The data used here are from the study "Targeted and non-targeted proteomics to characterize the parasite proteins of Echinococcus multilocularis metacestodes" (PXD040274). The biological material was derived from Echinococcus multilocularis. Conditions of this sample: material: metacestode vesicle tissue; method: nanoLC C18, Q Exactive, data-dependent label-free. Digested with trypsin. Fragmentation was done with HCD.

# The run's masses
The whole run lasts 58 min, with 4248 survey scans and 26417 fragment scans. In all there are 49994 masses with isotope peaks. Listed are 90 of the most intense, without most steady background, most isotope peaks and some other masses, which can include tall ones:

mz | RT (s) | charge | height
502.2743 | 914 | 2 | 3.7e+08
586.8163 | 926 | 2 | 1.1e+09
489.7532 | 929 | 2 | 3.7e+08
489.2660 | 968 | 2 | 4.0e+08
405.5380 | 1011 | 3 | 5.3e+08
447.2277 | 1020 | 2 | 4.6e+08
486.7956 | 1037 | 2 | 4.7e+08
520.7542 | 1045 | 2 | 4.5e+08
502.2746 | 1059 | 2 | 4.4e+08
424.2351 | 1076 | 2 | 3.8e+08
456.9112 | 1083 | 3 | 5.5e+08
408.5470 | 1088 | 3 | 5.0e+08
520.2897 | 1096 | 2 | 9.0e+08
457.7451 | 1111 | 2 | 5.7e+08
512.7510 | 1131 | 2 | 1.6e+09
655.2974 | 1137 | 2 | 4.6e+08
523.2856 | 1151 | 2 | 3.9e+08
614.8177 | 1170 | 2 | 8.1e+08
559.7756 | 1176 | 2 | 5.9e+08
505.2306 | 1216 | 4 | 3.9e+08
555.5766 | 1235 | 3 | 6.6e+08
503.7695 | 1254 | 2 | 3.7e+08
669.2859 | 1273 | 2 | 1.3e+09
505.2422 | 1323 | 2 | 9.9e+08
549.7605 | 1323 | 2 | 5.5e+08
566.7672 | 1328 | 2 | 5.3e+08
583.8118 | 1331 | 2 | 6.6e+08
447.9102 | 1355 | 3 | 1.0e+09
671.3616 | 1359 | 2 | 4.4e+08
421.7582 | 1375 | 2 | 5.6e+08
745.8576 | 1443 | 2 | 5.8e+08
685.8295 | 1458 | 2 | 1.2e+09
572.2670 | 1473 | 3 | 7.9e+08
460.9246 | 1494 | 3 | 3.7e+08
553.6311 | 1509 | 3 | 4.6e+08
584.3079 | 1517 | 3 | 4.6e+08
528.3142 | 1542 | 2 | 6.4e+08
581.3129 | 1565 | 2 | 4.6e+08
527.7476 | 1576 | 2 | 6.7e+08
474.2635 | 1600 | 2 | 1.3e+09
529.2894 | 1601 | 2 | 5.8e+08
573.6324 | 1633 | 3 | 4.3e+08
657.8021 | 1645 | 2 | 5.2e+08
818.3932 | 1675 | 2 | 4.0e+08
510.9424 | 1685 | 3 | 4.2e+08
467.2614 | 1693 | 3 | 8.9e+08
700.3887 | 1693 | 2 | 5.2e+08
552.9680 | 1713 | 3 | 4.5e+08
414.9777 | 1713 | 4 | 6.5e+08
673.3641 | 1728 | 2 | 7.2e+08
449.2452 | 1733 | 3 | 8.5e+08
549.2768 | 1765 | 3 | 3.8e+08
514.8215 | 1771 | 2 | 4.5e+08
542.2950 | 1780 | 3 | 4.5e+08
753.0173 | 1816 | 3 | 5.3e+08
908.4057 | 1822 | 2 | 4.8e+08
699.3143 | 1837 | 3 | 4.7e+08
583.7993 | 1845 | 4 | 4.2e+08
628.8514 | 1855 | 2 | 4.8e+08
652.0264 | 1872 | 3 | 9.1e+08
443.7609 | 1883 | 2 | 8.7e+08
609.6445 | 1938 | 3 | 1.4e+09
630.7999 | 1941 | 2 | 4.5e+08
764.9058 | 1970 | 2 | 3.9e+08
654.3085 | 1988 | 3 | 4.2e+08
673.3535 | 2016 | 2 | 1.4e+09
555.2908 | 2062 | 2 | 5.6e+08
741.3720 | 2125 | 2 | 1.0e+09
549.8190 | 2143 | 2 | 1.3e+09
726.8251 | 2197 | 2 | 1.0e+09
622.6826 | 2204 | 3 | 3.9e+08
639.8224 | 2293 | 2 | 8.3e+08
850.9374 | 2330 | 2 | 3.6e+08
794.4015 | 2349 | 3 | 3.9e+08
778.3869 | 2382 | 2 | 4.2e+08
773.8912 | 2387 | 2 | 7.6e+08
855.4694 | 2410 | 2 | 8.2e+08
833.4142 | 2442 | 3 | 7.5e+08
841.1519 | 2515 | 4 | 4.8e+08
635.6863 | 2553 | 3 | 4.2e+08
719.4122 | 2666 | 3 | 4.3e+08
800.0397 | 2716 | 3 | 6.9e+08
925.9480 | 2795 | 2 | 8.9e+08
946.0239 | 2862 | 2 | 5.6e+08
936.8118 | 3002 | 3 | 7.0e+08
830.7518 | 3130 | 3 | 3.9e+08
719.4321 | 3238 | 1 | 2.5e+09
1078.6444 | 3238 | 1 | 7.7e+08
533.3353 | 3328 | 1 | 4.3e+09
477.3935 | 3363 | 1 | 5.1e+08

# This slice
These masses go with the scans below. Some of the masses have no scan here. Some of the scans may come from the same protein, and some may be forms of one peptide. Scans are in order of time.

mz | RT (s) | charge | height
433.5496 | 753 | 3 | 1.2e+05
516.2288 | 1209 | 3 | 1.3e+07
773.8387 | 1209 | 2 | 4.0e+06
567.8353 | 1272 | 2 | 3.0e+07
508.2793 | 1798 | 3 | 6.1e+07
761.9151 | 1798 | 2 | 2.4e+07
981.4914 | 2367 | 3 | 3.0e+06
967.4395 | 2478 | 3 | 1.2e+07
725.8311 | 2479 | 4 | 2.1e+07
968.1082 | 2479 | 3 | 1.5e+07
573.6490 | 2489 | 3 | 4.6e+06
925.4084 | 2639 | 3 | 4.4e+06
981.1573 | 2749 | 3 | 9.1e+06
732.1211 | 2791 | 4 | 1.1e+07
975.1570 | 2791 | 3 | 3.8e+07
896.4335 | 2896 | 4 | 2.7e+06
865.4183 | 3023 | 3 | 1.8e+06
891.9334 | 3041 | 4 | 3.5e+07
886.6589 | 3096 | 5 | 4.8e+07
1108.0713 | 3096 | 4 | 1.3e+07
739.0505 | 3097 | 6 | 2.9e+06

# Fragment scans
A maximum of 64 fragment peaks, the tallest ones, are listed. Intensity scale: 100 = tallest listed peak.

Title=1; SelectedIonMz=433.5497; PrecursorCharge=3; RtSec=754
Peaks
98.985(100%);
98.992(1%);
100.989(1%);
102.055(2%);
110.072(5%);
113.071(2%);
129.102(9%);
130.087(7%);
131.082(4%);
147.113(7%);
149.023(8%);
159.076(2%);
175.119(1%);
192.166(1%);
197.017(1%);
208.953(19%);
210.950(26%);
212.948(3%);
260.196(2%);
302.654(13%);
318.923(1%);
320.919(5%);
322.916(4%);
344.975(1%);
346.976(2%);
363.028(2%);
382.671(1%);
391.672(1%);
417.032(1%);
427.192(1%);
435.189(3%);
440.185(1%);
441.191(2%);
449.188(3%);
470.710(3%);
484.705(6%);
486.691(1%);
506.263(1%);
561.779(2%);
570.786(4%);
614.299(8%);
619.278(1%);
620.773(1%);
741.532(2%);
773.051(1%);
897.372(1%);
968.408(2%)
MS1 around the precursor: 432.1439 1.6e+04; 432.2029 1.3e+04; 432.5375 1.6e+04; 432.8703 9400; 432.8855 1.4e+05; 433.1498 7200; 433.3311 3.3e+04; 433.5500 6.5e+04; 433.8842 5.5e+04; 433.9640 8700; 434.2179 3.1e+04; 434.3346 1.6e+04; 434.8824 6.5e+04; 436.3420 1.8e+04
Annotated peaks: y1 (147.113) | y2 (260.196) | y8²⁺ (506.263) | y9²⁺ (570.786) | y10²⁺ (614.299) | b2 (159.076) | b8 (968.408) | b8²⁺ (484.705) | y1-H2O (129.102) | y1-NH3 (130.087) | y9-H2O²⁺ (561.779) | a2 (131.082) | imm E (102.055) | imm H (110.072)
Ranked matches:
- ASEEEREHAIK 0.99
Source protein: Ferritin (EmuJ_000382200, A0A068Y3H6)

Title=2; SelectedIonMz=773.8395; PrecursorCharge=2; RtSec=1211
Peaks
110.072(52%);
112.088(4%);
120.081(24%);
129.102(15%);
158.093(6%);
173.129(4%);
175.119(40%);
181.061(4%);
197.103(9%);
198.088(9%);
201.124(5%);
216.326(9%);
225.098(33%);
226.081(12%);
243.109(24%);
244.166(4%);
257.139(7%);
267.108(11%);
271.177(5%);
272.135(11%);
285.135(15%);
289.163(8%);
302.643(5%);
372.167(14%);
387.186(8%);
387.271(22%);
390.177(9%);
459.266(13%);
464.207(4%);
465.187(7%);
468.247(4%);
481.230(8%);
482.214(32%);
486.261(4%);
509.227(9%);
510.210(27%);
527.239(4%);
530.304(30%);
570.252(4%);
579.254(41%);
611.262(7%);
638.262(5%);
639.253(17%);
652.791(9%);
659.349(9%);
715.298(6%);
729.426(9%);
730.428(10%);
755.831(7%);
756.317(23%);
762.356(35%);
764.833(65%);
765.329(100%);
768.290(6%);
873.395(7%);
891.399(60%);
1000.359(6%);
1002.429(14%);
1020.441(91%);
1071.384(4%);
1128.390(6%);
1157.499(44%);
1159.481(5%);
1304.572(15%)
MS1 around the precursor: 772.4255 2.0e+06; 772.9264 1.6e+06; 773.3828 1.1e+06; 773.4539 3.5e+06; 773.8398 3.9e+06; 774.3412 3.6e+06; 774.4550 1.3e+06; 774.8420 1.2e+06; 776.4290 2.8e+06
Annotated peaks: y1 (175.119) | y2 (289.163) | y4 (459.266) | y5 (530.304) | y6 (659.349) | y7 (762.356) | y8 (891.399) | y9 (1020.441) | y10 (1157.499) | y10²⁺ (579.254) | y11 (1304.572) | y11²⁺ (652.791) | b2 (243.109) | b3 (390.177) | b4 (527.239) | y1-NH3 (158.093) | y2-NH3 (272.135) | y8-H2O (873.395) | y9-H2O (1002.429) | y10-H2O²⁺ (570.252) | b2-H2O (225.098) | b2-NH3 (226.081) | b3-H2O (372.167) | b4-H2O (509.227) | b4-NH3 (510.210) | b5-H2O (638.262) | b5-NH3 (639.253) | b6-NH3 (768.290) | b9-NH3 (1071.384) | precursor-H2O²⁺ (764.833) | precursor-NH3²⁺ (765.329) | int. FH-CO (257.139) | int. HE (267.108) | int. FH (285.135) | imm H (110.072) | imm R-NH3 (112.088) | imm F (120.081)
Ranked matches:
- QNFHEECEAGINR 0.99
Source protein: Ferritin (EmuJ_000382200, A0A068Y3H6)

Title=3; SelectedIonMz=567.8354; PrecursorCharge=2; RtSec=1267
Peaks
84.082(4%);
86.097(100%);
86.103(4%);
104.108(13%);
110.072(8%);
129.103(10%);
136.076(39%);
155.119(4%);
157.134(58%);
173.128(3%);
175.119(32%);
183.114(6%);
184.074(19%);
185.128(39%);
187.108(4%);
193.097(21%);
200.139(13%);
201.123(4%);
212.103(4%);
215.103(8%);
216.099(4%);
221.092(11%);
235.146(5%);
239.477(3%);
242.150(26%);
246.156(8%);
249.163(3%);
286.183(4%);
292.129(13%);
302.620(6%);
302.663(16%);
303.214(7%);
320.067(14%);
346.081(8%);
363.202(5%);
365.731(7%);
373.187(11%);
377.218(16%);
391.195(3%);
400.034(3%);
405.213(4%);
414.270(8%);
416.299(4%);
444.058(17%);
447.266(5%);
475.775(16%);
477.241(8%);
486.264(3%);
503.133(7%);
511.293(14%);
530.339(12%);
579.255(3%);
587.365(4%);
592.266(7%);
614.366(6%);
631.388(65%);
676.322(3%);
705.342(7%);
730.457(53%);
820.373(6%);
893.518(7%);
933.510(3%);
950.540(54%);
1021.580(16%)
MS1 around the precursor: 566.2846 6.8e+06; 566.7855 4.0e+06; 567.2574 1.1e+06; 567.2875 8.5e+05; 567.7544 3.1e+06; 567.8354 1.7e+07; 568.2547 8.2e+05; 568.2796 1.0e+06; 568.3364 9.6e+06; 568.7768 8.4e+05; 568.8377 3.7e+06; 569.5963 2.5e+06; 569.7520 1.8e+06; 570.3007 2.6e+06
Annotated peaks: y1 (175.119) | y2 (303.214) | y3 (416.299) | y4 (530.339) | y5 (631.388) | y6 (730.457) | y6²⁺ (365.731) | y7 (893.518) | y7²⁺ (447.266) | y8 (950.540) | y8²⁺ (475.775) | y9 (1021.580) | y9²⁺ (511.293) | b2 (185.128) | b3 (242.150) | b4 (405.213) | y5-NH3 (614.366) | y8-NH3 (933.510) | a2 (157.134) | a4 (377.218) | int. VT-CO (173.128) | int. VT-H2O (183.114) | int. GY-CO (193.097) | int. VT (201.123) | int. TN (216.099) | int. GY (221.092) | int. AGY (292.129) | int. AGYV (391.195) | imm K-NH3 (84.082) | imm L/I (86.097) | imm Y (136.076)
Ranked matches:
- LAGYVTNLKR 0.99
Source protein: Ferritin (EmuJ_000382200, A0A068Y3H6)

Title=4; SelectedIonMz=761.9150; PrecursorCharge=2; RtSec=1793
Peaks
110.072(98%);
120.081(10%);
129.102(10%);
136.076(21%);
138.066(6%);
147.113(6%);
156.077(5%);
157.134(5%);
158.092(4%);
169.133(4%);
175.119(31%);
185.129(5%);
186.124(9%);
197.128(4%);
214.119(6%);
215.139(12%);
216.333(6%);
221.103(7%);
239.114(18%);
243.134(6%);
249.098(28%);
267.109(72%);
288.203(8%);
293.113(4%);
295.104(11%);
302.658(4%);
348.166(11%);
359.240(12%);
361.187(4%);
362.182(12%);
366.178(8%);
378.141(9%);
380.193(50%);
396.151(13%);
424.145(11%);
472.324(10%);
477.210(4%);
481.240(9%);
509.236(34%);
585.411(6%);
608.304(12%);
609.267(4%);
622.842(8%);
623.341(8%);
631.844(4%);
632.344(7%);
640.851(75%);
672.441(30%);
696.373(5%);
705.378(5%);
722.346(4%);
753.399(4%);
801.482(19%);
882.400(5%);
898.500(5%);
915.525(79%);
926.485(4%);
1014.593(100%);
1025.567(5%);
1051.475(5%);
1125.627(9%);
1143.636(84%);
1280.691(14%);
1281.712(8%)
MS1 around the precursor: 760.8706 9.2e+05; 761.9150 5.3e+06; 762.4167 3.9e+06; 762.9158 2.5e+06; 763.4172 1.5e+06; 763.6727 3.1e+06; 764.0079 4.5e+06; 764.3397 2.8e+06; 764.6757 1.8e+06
Annotated peaks: y1 (175.119) | y2 (288.203) | y3 (359.240) | y4 (472.324) | y5 (585.411) | y6 (672.441) | y7 (801.482) | y8 (915.525) | y9 (1014.593) | y10 (1143.636) | y11 (1280.691) | y11²⁺ (640.851) | y12²⁺ (705.378) | b2 (243.134) | b3 (380.193) | b4 (509.236) | b5 (608.304) | b6 (722.346) | y1-NH3 (158.092) | y8-NH3 (898.500) | y10-H2O (1125.627) | y11-H2O²⁺ (631.844) | y11-NH3²⁺ (632.344) | y12-H2O²⁺ (696.373) | b3-H2O (362.182) | a2 (215.139) | a4 (481.240) | precursor-NH3²⁺ (753.399) | int. LA-CO (157.134) | int. LA (185.129) | int. VN-CO (186.124) | int. VN (214.119) | int. EH-CO (239.114) | int. EH-H2O (249.098) | int. EH (267.109) | int. HEV-H2O (348.166) | int. HEV (366.178) | int. EHE-H2O (378.141) | int. EHE (396.151) | imm H (110.072)
Ranked matches:
- IEHEVNESILALR 0.99
Source protein: Ferritin (EmuJ_000382200, A0A068Y3H6)

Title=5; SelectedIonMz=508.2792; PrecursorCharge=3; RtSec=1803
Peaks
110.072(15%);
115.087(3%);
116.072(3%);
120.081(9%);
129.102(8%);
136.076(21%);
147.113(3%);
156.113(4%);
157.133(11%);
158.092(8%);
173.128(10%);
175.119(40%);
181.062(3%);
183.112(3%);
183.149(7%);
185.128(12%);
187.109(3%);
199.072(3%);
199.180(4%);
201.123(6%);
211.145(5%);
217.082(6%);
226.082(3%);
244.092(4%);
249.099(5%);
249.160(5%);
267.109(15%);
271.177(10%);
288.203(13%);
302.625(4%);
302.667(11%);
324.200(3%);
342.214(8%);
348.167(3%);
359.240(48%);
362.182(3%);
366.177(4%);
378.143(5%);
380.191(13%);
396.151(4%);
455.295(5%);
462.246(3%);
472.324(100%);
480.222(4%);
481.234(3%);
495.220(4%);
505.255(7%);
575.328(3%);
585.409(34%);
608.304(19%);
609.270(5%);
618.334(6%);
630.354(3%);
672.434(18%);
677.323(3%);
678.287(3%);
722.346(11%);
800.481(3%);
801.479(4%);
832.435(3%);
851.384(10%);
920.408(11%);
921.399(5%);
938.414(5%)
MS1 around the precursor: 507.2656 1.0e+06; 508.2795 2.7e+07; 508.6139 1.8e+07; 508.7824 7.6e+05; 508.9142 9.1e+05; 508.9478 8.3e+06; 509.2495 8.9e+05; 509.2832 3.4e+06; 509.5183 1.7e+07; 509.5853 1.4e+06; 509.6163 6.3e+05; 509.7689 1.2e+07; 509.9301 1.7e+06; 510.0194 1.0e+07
Same neutral mass as scan 4, at another charge and at about the same time. Shared peaks include scan 4's b6, y1, y2, y3, y4, y5, y6 and y7.
Annotated peaks: y1 (175.119) | y2 (288.203) | y3 (359.240) | y4 (472.324) | y5 (585.409) | y6 (672.434) | y7 (801.479) | b3 (380.191) | b5 (608.304) | b6 (722.346) | b7 (851.384) | b8 (938.414) | y1-NH3 (158.092) | y2-NH3 (271.177) | y3-NH3 (342.214) | y4-NH3 (455.295) | b3-H2O (362.182) | b8-H2O (920.408) | b8-NH3 (921.399) | int. LA-CO (157.133) | int. SI-CO (173.128) | int. SI-H2O (183.112) | int. LA (185.128) | int. ES-H2O (199.072) | int. SI (201.123) | int. ES (217.082) | int. NE-H2O (226.082) | int. NE (244.092) | int. EH-H2O (249.099) | int. EH (267.109) | int. HEV-H2O (348.167) | int. HEV (366.177) | int. EHE-H2O (378.143) | int. EHE (396.151) | int. HEVN (480.222) | int. EHEV (495.220) | imm H (110.072)
Ranked matches:
- IEHEVNESILALR 0.99
Source protein: Ferritin (EmuJ_000382200, A0A068Y3H6)

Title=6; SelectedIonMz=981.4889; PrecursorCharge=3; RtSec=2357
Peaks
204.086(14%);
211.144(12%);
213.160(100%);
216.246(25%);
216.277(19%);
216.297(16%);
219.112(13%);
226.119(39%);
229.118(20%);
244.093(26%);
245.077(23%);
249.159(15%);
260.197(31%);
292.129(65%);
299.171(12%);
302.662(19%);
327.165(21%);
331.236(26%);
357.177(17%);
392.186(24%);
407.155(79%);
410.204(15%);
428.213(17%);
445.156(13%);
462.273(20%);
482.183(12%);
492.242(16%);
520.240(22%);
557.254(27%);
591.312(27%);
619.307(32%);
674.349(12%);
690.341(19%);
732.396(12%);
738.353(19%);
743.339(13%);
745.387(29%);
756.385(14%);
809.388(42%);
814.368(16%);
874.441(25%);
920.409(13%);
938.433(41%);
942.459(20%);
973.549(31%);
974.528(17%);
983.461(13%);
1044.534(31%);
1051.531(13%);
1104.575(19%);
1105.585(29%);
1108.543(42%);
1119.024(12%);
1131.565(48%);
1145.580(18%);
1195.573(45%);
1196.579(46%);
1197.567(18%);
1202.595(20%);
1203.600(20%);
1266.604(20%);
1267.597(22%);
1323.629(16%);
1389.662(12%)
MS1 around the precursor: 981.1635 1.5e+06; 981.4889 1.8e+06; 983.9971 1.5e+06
Annotated peaks: y2 (260.197) | y3 (331.236) | y4 (462.273) | y5 (591.312) | y6 (738.353) | y7 (809.388) | y8 (938.433) | y9 (1051.531) | y10 (1108.543) | y11 (1195.573) | y12 (1266.604) | b2 (213.160) | b5 (619.307) | b6 (732.396) | y7-CH4SO (745.387) | y8-H2O (920.409) | y10-CH4SO (1044.534) | y11-CH4SO (1131.565) | int. PQT (327.165) | int. QDI (357.177) | int. YQD (407.155) | int. QDIA (428.213) | int. YQDI (520.240) | int. PQTTE (557.254) | int. PQTTEW (743.339) | y11 isotope (1196.579) | y12 isotope (1267.597)
Ranked matches:
- IVYQDIAKPQTTEWASGLEAM(+15.99)EMALK picked at isotope +3 0.85
- IVYQDIAKPQ(+0.98)TTEWASGLEAM(+15.99)EMALK picked at isotope +2 0.15
The 1 Da shift has two readings: isotope or deamidation.
Source protein: Ferritin (EmuJ_000382200, A0A068Y3H6)

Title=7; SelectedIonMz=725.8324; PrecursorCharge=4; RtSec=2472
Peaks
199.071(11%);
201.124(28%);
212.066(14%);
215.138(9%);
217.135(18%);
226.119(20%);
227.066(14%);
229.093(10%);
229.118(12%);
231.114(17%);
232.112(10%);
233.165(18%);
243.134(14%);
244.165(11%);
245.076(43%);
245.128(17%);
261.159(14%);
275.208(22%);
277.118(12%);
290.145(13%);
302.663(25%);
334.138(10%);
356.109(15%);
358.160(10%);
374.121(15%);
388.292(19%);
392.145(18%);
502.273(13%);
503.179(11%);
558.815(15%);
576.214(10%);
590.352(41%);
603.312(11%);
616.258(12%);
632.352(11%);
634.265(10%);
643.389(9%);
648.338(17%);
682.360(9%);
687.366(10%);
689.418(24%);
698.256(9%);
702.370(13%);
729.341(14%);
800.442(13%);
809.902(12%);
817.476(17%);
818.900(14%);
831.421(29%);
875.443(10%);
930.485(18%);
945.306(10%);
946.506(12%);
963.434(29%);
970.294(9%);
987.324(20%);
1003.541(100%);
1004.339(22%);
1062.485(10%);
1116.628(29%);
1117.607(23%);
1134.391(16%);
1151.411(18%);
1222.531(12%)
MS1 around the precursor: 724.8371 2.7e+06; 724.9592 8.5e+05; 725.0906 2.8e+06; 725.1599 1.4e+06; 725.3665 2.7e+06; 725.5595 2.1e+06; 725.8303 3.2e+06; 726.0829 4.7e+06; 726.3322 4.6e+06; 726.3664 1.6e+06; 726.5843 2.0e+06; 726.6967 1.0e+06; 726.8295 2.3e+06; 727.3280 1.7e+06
Annotated peaks: y2 (275.208) | y3 (388.292) | y5 (590.352) | y6 (689.418) | y7 (817.476) | y8 (946.506) | y9 (1003.541) | y9²⁺ (502.273) | y10 (1116.628) | y10²⁺ (558.815) | y11²⁺ (632.352) | y14²⁺ (818.900) | y15²⁺ (875.443) | y18³⁺ (729.341) | b2 (229.093) | b8 (1004.339) | b9 (1151.411) | b9²⁺ (576.214) | y7-NH3 (800.442) | y14-H2O²⁺ (809.902) | b2-NH3 (212.066) | b6-NH3 (698.256) | b8-NH3 (987.324) | b9-NH3 (1134.391) | int. DI-CO (201.124) | int. LE-CO (215.138) | int. ED-H2O (227.066) | int. DI (229.118) | int. FL-CO (233.165) | int. LE (243.134) | int. ED (245.076) | int. FL (261.159) | int. EF (277.118) | int. EDE-H2O (356.109) | int. LED (358.160) | int. EDE (374.121) | int. DEF (392.145)
Ranked matches:
- NNDSHFC(+57.02)EFLEDEFLGEQVSDIKK 0.99
Source protein: Ferritin (EmuJ_000382200, A0A068Y3H6)

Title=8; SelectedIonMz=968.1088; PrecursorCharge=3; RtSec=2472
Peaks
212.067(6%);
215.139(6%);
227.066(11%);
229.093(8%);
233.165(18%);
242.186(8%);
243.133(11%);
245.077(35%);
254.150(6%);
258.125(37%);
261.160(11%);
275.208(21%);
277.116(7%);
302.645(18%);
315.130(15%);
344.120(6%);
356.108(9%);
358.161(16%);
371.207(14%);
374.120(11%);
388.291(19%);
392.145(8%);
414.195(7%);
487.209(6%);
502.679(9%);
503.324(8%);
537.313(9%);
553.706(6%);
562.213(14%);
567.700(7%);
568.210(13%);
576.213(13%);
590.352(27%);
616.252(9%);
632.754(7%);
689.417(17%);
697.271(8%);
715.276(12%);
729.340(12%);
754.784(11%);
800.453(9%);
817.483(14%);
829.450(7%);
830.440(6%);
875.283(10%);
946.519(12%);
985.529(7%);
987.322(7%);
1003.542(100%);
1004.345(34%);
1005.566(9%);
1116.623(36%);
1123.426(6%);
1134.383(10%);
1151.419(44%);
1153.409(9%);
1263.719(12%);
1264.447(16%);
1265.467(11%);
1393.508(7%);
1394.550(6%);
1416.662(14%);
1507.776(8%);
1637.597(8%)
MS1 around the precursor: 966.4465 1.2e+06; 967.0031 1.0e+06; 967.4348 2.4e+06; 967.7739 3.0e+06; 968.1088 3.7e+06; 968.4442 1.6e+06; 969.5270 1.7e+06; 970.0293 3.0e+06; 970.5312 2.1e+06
Annotated peaks: y2 (275.208) | y3 (388.291) | y4 (503.324) | y5 (590.352) | y6 (689.417) | y7 (817.483) | y8 (946.519) | y9 (1003.542) | y10 (1116.623) | y13 (1507.776) | b2 (229.093) | b3 (344.120) | b5 (568.210) | b6 (715.276) | b8 (1004.345) | b8²⁺ (502.679) | b9 (1151.419) | b9²⁺ (576.213) | b10²⁺ (632.754) | b11²⁺ (697.271) | b12²⁺ (754.784) | b13 (1637.597) | y7-NH3 (800.453) | y9-H2O (985.529) | b2-NH3 (212.067) | b8-NH3 (987.322) | b9-NH3 (1134.383) | b9-NH3²⁺ (567.700) | a9 (1123.426) | int. LE-CO (215.139) | int. ED-H2O (227.066) | int. FL-CO (233.165) | int. IK (242.186) | int. LE (243.133) | int. ED (245.077) | int. FL (261.160) | int. EF (277.116) | int. GEQ (315.130) | int. EDE-H2O (356.108) | int. LED (358.161) | int. EDE (374.120) | int. DEF (392.145) | int. GEQV (414.195)
Ranked matches:
- NNDSHFC(+57.02)EFLEDEFLGEQVSDIKK picked at isotope +2 0.99
Source protein: Ferritin (EmuJ_000382200, A0A068Y3H6)

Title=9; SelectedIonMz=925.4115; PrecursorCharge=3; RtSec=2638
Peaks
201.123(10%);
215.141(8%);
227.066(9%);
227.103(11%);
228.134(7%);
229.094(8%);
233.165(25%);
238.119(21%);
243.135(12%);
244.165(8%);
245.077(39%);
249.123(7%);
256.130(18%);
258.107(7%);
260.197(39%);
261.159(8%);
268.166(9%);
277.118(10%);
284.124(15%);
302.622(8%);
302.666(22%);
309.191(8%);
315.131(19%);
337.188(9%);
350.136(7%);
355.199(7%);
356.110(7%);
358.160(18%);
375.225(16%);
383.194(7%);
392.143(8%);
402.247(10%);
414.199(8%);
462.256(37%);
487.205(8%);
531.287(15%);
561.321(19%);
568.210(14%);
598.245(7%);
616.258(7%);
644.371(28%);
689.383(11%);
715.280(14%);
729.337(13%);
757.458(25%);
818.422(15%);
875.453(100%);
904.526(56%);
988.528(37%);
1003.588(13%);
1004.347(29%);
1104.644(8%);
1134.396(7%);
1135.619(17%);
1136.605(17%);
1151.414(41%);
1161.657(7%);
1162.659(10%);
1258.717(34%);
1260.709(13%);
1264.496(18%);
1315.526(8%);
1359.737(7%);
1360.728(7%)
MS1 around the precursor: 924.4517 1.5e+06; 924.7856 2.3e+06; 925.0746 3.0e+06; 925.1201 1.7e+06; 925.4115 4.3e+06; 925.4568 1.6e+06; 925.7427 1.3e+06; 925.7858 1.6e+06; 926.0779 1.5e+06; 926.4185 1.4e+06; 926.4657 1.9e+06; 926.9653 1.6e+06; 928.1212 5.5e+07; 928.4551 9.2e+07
Annotated peaks: y2 (260.197) | y3 (375.225) | y4 (462.256) | y5 (561.321) | y6 (689.383) | y7 (818.422) | y8 (875.453) | y9 (988.528) | y10 (1135.619) | b2 (229.094) | b5 (568.210) | b6 (715.280) | b8 (1004.347) | b9 (1151.414) | b10 (1264.496) | b9-NH3 (1134.396) | int. GEQ (315.131) | int. LED (358.160) | int. DEF (392.143) | int. GEQV (414.199) | int. LEDE (487.205)
Ranked matches:
- NNDSHFC(+57.02)EFLEDEFLGEQVSDIK picked at isotope +2 0.99
Source protein: Ferritin (EmuJ_000382200, A0A068Y3H6)

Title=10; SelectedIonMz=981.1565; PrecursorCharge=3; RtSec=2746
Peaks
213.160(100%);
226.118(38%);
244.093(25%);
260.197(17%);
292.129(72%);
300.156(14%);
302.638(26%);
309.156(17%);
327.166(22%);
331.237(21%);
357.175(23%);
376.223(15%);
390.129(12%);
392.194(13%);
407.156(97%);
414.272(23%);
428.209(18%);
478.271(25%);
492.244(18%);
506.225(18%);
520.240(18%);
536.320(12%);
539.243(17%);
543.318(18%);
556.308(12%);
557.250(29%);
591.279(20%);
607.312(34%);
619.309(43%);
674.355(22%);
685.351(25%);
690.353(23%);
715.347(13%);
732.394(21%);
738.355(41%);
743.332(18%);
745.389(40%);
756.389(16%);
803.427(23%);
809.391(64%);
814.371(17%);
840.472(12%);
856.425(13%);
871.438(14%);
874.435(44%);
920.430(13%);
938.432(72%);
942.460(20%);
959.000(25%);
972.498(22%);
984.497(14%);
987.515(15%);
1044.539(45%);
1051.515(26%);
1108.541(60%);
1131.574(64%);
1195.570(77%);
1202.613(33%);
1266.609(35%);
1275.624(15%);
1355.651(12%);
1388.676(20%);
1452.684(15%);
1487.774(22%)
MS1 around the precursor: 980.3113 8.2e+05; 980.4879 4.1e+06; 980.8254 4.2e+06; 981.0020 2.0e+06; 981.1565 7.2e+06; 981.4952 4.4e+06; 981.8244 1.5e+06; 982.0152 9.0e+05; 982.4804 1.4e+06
Annotated peaks: y2 (260.197) | y3 (331.237) | y4 (478.271) | y5 (607.312) | y6 (738.355) | y7 (809.391) | y8 (938.432) | y9 (1051.515) | y10 (1108.541) | y11 (1195.570) | y12 (1266.609) | y13 (1452.684) | b2 (213.160) | b3 (376.223) | b5 (619.309) | b6 (732.394) | b7 (803.427) | b13 (1487.774) | y4-CH4SO (414.272) | y6-CH4SO (674.355) | y7-CH4SO (745.389) | y8-CH4SO (874.435) | y8-H2O (920.430) | y9-CH4SO (987.515) | y10-CH4SO (1044.539) | y11-CH4SO (1131.574) | y12-CH4SO (1202.613) | y24-NH3²⁺ (1355.651) | b25-NH3²⁺ (1388.676) | int. PQ (226.118) | int. QD (244.093) | int. YQ (292.129) | int. DIA (300.156) | int. PQT-H2O (309.156) | int. PQT (327.166) | int. QDI (357.175) | int. YQD (407.156) | int. VYQD (506.225) | int. YQDI (520.240) | int. PQTTEW (743.332)
Ranked matches:
- IVYQDIAKPQTTEWASGLEAMEM(+15.99)ALK picked at isotope +2 0.99
Source protein: Ferritin (EmuJ_000382200, A0A068Y3H6)

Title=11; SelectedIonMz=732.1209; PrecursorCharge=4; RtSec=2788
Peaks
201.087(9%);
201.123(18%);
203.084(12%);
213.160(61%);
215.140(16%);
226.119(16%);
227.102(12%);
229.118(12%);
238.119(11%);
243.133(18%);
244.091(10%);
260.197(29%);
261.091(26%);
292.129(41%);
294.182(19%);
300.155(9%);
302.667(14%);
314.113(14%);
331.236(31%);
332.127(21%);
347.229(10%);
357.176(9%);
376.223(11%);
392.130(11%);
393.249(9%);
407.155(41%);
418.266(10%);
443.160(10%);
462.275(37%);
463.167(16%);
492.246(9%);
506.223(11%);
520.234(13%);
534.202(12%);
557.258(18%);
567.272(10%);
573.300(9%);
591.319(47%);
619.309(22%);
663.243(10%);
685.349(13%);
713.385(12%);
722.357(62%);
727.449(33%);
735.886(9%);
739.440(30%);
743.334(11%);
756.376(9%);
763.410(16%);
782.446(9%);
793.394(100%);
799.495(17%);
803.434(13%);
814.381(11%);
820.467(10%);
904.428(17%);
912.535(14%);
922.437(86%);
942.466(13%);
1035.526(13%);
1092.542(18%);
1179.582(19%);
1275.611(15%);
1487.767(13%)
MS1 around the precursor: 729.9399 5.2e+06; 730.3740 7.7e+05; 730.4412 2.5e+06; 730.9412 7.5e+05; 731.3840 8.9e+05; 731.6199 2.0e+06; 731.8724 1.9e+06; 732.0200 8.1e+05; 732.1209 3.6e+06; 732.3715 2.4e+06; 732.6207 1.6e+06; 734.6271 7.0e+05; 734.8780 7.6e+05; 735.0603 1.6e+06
Annotated peaks: y2 (260.197) | y3 (331.236) | y4 (462.275) | y5 (591.319) | y6 (722.357) | y7 (793.394) | y8 (922.437) | y9 (1035.526) | y10 (1092.542) | y11 (1179.582) | b2 (213.160) | b3 (376.223) | b5 (619.309) | b7 (803.434) | b13 (1487.767) | int. EA (201.087) | int. DI-CO (201.123) | int. AM (203.084) | int. LE-CO (215.140) | int. PQ (226.119) | int. DI (229.118) | int. LE (243.133) | int. QD (244.091) | int. ME (261.091) | int. YQ (292.129) | int. DIA (300.155) | int. EAM (332.127) | int. QDI (357.176) | int. MEM (392.130) | int. YQD (407.155) | int. AMEM (463.167) | int. VYQD (506.223) | int. PQTTE (557.258) | int. PQTTEW (743.334)
Ranked matches:
- IVYQDIAKPQTTEWASGLEAMEMALK picked at isotope +2 0.99
Source protein: Ferritin (EmuJ_000382200, A0A068Y3H6)

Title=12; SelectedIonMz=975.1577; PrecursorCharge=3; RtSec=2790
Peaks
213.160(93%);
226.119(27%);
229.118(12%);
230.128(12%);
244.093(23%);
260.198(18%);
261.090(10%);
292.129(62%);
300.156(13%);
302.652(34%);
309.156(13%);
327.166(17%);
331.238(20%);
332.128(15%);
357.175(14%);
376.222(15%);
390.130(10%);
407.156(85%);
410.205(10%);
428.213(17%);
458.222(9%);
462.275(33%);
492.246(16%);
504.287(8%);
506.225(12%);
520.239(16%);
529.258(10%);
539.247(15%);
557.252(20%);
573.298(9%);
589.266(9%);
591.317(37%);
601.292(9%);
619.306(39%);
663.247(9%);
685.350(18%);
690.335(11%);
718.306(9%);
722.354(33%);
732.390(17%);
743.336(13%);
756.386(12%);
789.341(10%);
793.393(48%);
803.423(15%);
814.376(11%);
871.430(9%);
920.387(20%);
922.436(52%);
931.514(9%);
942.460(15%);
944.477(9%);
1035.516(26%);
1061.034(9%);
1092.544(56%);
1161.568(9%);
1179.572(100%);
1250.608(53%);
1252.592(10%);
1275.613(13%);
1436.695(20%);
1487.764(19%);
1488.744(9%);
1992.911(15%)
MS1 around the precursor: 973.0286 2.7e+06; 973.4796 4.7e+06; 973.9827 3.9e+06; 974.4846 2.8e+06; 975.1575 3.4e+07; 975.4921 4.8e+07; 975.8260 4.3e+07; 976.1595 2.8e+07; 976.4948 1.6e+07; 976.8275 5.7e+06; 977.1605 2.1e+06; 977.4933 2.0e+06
Annotated peaks: y2 (260.198) | y3 (331.238) | y4 (462.275) | y5 (591.317) | y6 (722.354) | y7 (793.393) | y8 (922.436) | y9 (1035.516) | y10 (1092.544) | y11 (1179.572) | y12 (1250.608) | y13 (1436.695) | y18 (1992.911) | y19²⁺ (1061.034) | b2 (213.160) | b3 (376.222) | b4 (504.287) | b5 (619.306) | b6 (732.390) | b7 (803.423) | b8 (931.514) | b13 (1487.764) | y5-H2O (573.298) | y11-H2O (1161.568) | b5-H2O (601.292) | int. PQ (226.119) | int. DI (229.118) | int. QD (244.093) | int. ME (261.090) | int. YQ (292.129) | int. DIA (300.156) | int. PQT-H2O (309.156) | int. PQT (327.166) | int. EAM (332.128) | int. QDI (357.175) | int. YQD (407.156) | int. QDIA (428.213) | int. VYQD (506.225) | int. YQDI (520.239) | int. PQTTE (557.252) | int. PQTTEW (743.336)
Ranked matches:
- IVYQDIAKPQTTEWASGLEAMEMALK 0.99
Source protein: Ferritin (EmuJ_000382200, A0A068Y3H6)

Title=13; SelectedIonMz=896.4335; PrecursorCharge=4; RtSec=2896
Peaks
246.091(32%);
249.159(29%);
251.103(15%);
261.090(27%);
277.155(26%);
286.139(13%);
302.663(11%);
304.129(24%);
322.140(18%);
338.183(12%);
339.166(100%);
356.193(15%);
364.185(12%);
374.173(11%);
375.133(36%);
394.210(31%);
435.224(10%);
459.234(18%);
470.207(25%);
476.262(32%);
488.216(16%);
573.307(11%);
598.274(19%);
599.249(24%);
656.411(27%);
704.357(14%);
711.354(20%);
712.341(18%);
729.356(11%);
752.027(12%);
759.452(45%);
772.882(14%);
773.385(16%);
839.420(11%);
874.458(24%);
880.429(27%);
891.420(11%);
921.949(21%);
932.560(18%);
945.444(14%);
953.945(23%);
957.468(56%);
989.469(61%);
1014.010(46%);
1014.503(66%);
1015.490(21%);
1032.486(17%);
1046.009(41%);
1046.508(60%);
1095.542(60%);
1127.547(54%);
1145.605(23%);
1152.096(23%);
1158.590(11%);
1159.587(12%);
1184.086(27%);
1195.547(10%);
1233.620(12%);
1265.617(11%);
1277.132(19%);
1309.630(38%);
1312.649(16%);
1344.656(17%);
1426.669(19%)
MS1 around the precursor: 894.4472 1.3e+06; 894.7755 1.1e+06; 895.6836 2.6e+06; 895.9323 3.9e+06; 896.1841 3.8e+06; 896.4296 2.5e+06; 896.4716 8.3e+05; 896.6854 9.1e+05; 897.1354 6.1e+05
Annotated peaks: y4 (476.262) | y7 (759.452) | y10 (1145.605) | y10²⁺ (573.307) | y12²⁺ (704.357) | y13²⁺ (772.882) | y15²⁺ (880.429) | y16²⁺ (953.945) | y17²⁺ (989.469) | y18²⁺ (1046.009) | y19²⁺ (1127.547) | y19³⁺ (752.027) | y20²⁺ (1184.086) | y21²⁺ (1265.617) | y23²⁺ (1344.656) | b3 (356.193) | b6 (729.356) | y4-NH3 (459.234) | y16-CH4SO²⁺ (921.949) | y17-CH4SO²⁺ (957.468) | y18-CH4SO²⁺ (1014.010) | y19-CH4SO²⁺ (1095.542) | y21-CH4SO²⁺ (1233.620) | y23-CH4SO²⁺ (1312.649) | b3-H2O (338.183) | b3-NH3 (339.166) | b4-NH3 (470.207) | b5-H2O (598.274) | b5-NH3 (599.249) | b6-H2O (711.354) | b6-NH3 (712.341) | b8-H2O (945.444) | b9-H2O (1032.486) | b10-H2O (1195.547) | b11-NH3 (1309.630) | precursor-NH3⁴⁺ (891.420) | int. NM (246.091) | int. LY-CO (249.159) | int. SY (251.103) | int. ME (261.090) | int. LY (277.155) | int. DVA (286.139) | int. YAS-H2O (304.129) | int. YAS (322.140) | int. SYL (364.185) | int. MEL (374.173) | int. NME (375.133) | int. LYAS (435.224) | int. INME (488.216) | y13²⁺ isotope (773.385) | y18-CH4SO²⁺ isotope (1014.503) | y18²⁺ isotope (1046.508)
Ranked matches:
- QINMELYASYLYLAM(+15.99)SQHFDRDDVALPGFR picked at isotope +3 0.99
Source protein: Ferritin (EmuJ_000382200, A0A068Y3H6)

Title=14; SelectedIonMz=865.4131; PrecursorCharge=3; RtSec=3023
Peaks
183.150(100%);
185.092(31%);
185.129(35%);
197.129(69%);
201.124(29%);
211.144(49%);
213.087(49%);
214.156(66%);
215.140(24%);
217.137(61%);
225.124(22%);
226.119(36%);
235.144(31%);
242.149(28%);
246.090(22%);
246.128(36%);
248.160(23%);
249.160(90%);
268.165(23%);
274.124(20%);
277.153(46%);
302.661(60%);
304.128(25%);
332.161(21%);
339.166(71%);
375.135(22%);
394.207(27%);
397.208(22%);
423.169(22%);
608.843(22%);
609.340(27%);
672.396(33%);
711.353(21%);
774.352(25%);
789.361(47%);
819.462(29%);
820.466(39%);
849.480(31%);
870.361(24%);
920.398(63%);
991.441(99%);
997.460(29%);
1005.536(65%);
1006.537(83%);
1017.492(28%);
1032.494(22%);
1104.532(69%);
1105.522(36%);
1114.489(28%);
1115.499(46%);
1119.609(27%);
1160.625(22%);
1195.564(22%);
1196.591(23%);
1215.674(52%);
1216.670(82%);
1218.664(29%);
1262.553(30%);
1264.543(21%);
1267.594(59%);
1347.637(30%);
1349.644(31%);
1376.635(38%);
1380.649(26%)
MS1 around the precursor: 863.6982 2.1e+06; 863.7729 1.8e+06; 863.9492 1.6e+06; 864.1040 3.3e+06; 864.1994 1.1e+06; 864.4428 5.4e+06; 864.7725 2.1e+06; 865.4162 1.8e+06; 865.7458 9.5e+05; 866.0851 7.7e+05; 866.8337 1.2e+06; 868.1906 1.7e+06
Annotated peaks: y6 (789.361) | y7 (920.398) | y8 (991.441) | y9 (1104.532) | y10 (1267.594) | y11 (1380.649) | b2 (242.149) | b2-NH3 (225.124) | b3-NH3 (339.166) | b6-H2O (711.353) | b9-H2O (1032.494) | a2 (214.156)
Ranked matches:
- QINMELYASYLYLAMSQHFDR picked at isotope +1 0.90
Source protein: Ferritin (EmuJ_000382200, A0A068Y3H6)

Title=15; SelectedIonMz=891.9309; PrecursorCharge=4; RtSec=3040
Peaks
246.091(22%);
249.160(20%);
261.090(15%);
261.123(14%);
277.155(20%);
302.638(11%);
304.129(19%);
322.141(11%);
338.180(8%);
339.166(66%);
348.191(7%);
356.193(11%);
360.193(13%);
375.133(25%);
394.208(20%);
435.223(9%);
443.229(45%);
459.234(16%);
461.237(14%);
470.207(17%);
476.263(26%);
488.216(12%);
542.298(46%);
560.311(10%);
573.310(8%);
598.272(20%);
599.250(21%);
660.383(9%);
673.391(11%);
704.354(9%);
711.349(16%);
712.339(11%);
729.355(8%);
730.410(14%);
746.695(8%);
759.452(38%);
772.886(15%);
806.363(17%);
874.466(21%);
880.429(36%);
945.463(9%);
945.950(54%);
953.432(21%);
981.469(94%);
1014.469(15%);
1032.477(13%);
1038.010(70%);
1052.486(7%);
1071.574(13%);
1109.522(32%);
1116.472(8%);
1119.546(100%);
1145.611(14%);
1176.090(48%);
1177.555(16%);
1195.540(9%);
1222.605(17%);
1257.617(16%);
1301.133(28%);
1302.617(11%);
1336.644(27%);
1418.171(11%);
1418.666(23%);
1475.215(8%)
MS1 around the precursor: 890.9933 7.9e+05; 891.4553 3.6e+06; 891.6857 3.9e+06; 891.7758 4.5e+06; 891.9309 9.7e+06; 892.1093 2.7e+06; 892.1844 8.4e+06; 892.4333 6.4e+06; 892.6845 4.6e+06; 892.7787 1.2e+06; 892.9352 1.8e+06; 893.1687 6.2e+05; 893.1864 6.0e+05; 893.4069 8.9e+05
Annotated peaks: y4 (476.263) | y6 (660.383) | y7 (759.452) | y10 (1145.611) | y10²⁺ (573.310) | y12²⁺ (704.354) | y13²⁺ (772.886) | y15²⁺ (880.429) | y16²⁺ (945.950) | y17²⁺ (981.469) | y18²⁺ (1038.010) | y19²⁺ (1119.546) | y19³⁺ (746.695) | y20²⁺ (1176.090) | y21²⁺ (1257.617) | y22²⁺ (1301.133) | y23²⁺ (1336.644) | y24²⁺ (1418.171) | b3 (356.193) | b6 (729.355) | y4-NH3 (459.234) | b3-H2O (338.180) | b3-NH3 (339.166) | b4-NH3 (470.207) | b5-H2O (598.272) | b5-NH3 (599.250) | b6-H2O (711.349) | b6-NH3 (712.339) | b9-H2O (1032.477) | b10-H2O (1195.540) | int. NM (246.091) | int. LY-CO (249.160) | int. ME (261.090) | int. LY (277.155) | int. YAS-H2O (304.129) | int. YAS (322.141) | int. LYA (348.191) | int. NME (375.133) | int. LYAS (435.223) | int. INME (488.216) | y24²⁺ isotope (1418.666)
Ranked matches:
- QINMELYASYLYLAMSQHFDRDDVALPGFR picked at isotope +1 0.99
Source protein: Ferritin (EmuJ_000382200, A0A068Y3H6)

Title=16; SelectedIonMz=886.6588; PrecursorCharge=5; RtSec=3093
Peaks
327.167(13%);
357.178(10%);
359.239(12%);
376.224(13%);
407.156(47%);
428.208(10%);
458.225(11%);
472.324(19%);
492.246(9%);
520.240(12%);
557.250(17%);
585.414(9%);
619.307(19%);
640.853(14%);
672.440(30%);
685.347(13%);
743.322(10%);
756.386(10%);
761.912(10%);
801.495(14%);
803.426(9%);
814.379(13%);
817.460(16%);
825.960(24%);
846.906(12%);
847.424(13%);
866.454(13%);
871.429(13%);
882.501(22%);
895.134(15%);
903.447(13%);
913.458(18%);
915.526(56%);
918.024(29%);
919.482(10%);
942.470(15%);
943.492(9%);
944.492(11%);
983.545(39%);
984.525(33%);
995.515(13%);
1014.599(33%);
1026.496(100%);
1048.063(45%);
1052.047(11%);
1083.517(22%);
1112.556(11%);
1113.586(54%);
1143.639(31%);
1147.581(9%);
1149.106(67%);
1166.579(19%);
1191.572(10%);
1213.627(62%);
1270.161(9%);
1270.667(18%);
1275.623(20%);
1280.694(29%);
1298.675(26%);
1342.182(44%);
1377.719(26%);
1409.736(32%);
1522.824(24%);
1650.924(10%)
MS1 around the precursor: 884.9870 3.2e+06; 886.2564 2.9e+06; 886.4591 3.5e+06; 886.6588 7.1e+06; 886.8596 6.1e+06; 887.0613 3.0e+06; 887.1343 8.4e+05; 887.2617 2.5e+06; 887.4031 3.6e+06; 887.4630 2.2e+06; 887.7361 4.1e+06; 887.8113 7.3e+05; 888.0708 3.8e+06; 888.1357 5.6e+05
Annotated peaks: y3 (359.239) | y4 (472.324) | y5 (585.414) | y6 (672.440) | y7 (801.495) | y8 (915.526) | y9 (1014.599) | y10 (1143.639) | y11 (1280.694) | y11²⁺ (640.853) | y12 (1409.736) | y13 (1522.824) | y13²⁺ (761.912) | y14 (1650.924) | y14²⁺ (825.960) | y15²⁺ (882.501) | y16²⁺ (918.024) | y17²⁺ (983.545) | y18²⁺ (1048.063) | y19²⁺ (1113.586) | y20²⁺ (1149.106) | y21²⁺ (1213.627) | y22²⁺ (1270.161) | y23²⁺ (1298.675) | y24²⁺ (1342.182) | y24³⁺ (895.134) | y25²⁺ (1377.719) | b3 (376.224) | b5 (619.307) | b7 (803.426) | y14-NH3²⁺ (817.460) | int. PQT (327.167) | int. QDI (357.178) | int. YQD (407.156) | int. YQDI (520.240) | y22²⁺ isotope (1270.667)
Ranked matches:
- IVYQDIAKPQTTEWASGLEAMEMALKIEHEVNESILALR picked at isotope +2 0.95
Source protein: Ferritin (EmuJ_000382200, A0A068Y3H6)

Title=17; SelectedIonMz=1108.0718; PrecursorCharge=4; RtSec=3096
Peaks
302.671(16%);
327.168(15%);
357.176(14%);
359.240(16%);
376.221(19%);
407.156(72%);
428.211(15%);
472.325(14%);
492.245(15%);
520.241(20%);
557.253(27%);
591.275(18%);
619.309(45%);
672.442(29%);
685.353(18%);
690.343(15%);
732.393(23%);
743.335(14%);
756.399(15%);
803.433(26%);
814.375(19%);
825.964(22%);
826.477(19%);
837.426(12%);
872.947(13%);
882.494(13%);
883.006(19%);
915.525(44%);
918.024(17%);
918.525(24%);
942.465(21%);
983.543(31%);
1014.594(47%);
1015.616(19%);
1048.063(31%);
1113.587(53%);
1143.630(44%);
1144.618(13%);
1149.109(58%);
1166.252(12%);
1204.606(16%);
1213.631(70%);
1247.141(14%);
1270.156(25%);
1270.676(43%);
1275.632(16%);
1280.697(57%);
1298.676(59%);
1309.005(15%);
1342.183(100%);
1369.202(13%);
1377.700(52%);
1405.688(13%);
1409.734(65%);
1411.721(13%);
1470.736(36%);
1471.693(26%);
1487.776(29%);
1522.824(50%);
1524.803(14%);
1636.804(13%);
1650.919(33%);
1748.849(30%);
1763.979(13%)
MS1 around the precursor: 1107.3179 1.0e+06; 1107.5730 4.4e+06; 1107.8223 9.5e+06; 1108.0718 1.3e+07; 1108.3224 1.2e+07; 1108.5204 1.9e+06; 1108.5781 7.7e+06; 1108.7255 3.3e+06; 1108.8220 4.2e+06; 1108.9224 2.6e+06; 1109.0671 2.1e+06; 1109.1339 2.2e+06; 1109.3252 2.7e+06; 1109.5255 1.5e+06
Annotated peaks: y3 (359.240) | y4 (472.325) | y6 (672.442) | y8 (915.525) | y9 (1014.594) | y10 (1143.630) | y11 (1280.697) | y12 (1409.734) | y13 (1522.824) | y14 (1650.919) | y14²⁺ (825.964) | y15 (1763.979) | y15²⁺ (882.494) | y16²⁺ (918.024) | y17²⁺ (983.543) | y18²⁺ (1048.063) | y19²⁺ (1113.587) | y20²⁺ (1149.109) | y21²⁺ (1213.631) | y22²⁺ (1270.156) | y23²⁺ (1298.676) | y24²⁺ (1342.183) | y25²⁺ (1377.700) | y26²⁺ (1470.736) | y31²⁺ (1748.849) | y31³⁺ (1166.252) | y37³⁺ (1405.688) | b3 (376.221) | b5 (619.309) | b6 (732.393) | b7 (803.433) | b13 (1487.776) | b14²⁺ (837.426) | b15²⁺ (872.947) | y21-H2O²⁺ (1204.606) | y25-NH3²⁺ (1369.202) | int. PQT (327.168) | int. QDI (357.176) | int. YQD (407.156) | int. QDIA (428.211) | int. YQDI (520.241) | int. PQTTE (557.253) | int. PQTTEW (743.335) | y16²⁺ isotope (918.525)
Ranked matches:
- IVYQDIAKPQTTEWASGLEAMEMALKIEHEVNESILALR picked at isotope +2 0.99
Source protein: Ferritin (EmuJ_000382200, A0A068Y3H6)

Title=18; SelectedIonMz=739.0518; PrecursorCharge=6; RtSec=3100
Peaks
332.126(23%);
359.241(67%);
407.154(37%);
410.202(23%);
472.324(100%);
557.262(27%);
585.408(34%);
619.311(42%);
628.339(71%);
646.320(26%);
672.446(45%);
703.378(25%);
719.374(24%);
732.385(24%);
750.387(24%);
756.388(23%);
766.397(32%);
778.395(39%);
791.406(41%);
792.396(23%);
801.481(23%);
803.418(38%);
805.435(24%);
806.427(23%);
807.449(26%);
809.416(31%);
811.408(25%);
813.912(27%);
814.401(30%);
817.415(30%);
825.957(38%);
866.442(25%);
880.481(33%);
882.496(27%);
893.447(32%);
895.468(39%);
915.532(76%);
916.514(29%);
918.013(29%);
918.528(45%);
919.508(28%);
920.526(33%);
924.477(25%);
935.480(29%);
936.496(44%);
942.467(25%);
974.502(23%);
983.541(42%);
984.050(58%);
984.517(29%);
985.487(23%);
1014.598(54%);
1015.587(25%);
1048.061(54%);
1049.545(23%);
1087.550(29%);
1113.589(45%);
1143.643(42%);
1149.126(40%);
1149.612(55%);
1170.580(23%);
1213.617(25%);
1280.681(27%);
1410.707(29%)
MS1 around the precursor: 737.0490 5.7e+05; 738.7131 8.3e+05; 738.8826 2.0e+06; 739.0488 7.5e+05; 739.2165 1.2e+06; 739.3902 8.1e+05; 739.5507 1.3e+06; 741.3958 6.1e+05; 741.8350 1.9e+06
Annotated peaks: y3 (359.241) | y4 (472.324) | y5 (585.408) | y6 (672.446) | y7 (801.481) | y8 (915.532) | y9 (1014.598) | y10 (1143.643) | y11 (1280.681) | y14²⁺ (825.957) | y15²⁺ (882.496) | y16²⁺ (918.013) | y17²⁺ (983.541) | y18²⁺ (1048.061) | y19²⁺ (1113.589) | y20³⁺ (766.397) | y21²⁺ (1213.617) | y21³⁺ (809.416) | b5 (619.311) | b6 (732.385) | b7 (803.418) | int. EAM (332.126) | int. YQD (407.154) | y17²⁺ isotope (984.050)
Ranked matches:
- IVYQDIAKPQTTEWASGLEAMEMALKIEHEVNESILALR picked at isotope +2 0.98
Source protein: Ferritin (EmuJ_000382200, A0A068Y3H6)

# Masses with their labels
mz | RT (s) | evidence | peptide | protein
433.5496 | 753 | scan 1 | ASEEEREHAIK | Ferritin (A0A068Y3H6)
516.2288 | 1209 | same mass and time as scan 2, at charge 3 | QNFHEECEAGINR | Ferritin (A0A068Y3H6)
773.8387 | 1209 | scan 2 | QNFHEECEAGINR | Ferritin (A0A068Y3H6)
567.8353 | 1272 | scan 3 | LAGYVTNLKR | Ferritin (A0A068Y3H6)
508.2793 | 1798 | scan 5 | IEHEVNESILALR | Ferritin (A0A068Y3H6)
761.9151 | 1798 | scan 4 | IEHEVNESILALR | Ferritin (A0A068Y3H6)
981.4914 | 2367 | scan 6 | IVYQDIAKPQTTEWASGLEAM(+15.99)EMALK picked at isotope +3 | Ferritin (A0A068Y3H6)
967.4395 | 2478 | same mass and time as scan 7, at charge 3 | NNDSHFC(+57.02)EFLEDEFLGEQVSDIKK | Ferritin (A0A068Y3H6)
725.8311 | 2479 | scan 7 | NNDSHFC(+57.02)EFLEDEFLGEQVSDIKK | Ferritin (A0A068Y3H6)
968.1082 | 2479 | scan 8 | NNDSHFC(+57.02)EFLEDEFLGEQVSDIKK picked at isotope +2 | Ferritin (A0A068Y3H6)
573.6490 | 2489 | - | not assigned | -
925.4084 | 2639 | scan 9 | NNDSHFC(+57.02)EFLEDEFLGEQVSDIK picked at isotope +2 | Ferritin (A0A068Y3H6)
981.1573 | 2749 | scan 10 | IVYQDIAKPQTTEWASGLEAMEM(+15.99)ALK picked at isotope +2 | Ferritin (A0A068Y3H6)
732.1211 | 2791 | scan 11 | IVYQDIAKPQTTEWASGLEAMEMALK picked at isotope +2 | Ferritin (A0A068Y3H6)
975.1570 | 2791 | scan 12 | IVYQDIAKPQTTEWASGLEAMEMALK | Ferritin (A0A068Y3H6)
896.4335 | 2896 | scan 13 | QINMELYASYLYLAM(+15.99)SQHFDRDDVALPGFR picked at isotope +3 | Ferritin (A0A068Y3H6)
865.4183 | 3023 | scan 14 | QINMELYASYLYLAMSQHFDR picked at isotope +1 | Ferritin (A0A068Y3H6)
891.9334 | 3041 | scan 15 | QINMELYASYLYLAMSQHFDRDDVALPGFR picked at isotope +1 | Ferritin (A0A068Y3H6)
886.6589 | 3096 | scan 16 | IVYQDIAKPQTTEWASGLEAMEMALKIEHEVNESILALR picked at isotope +2 | Ferritin (A0A068Y3H6)
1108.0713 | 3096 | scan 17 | IVYQDIAKPQTTEWASGLEAMEMALKIEHEVNESILALR picked at isotope +2 | Ferritin (A0A068Y3H6)
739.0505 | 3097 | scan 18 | IVYQDIAKPQTTEWASGLEAMEMALKIEHEVNESILALR picked at isotope +2 | Ferritin (A0A068Y3H6)

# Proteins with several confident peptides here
- Scans 1, 2, 3, 4, 5, 6, 7, 8, 9, 10, 11, 12, 13, 14, 15, 16, 17 and 18: 10 peptides of Ferritin (EmuJ_000382200, A0A068Y3H6). These scans cover residues 6-48, 54-64, 76-114 and 120-153 of its 173 residues.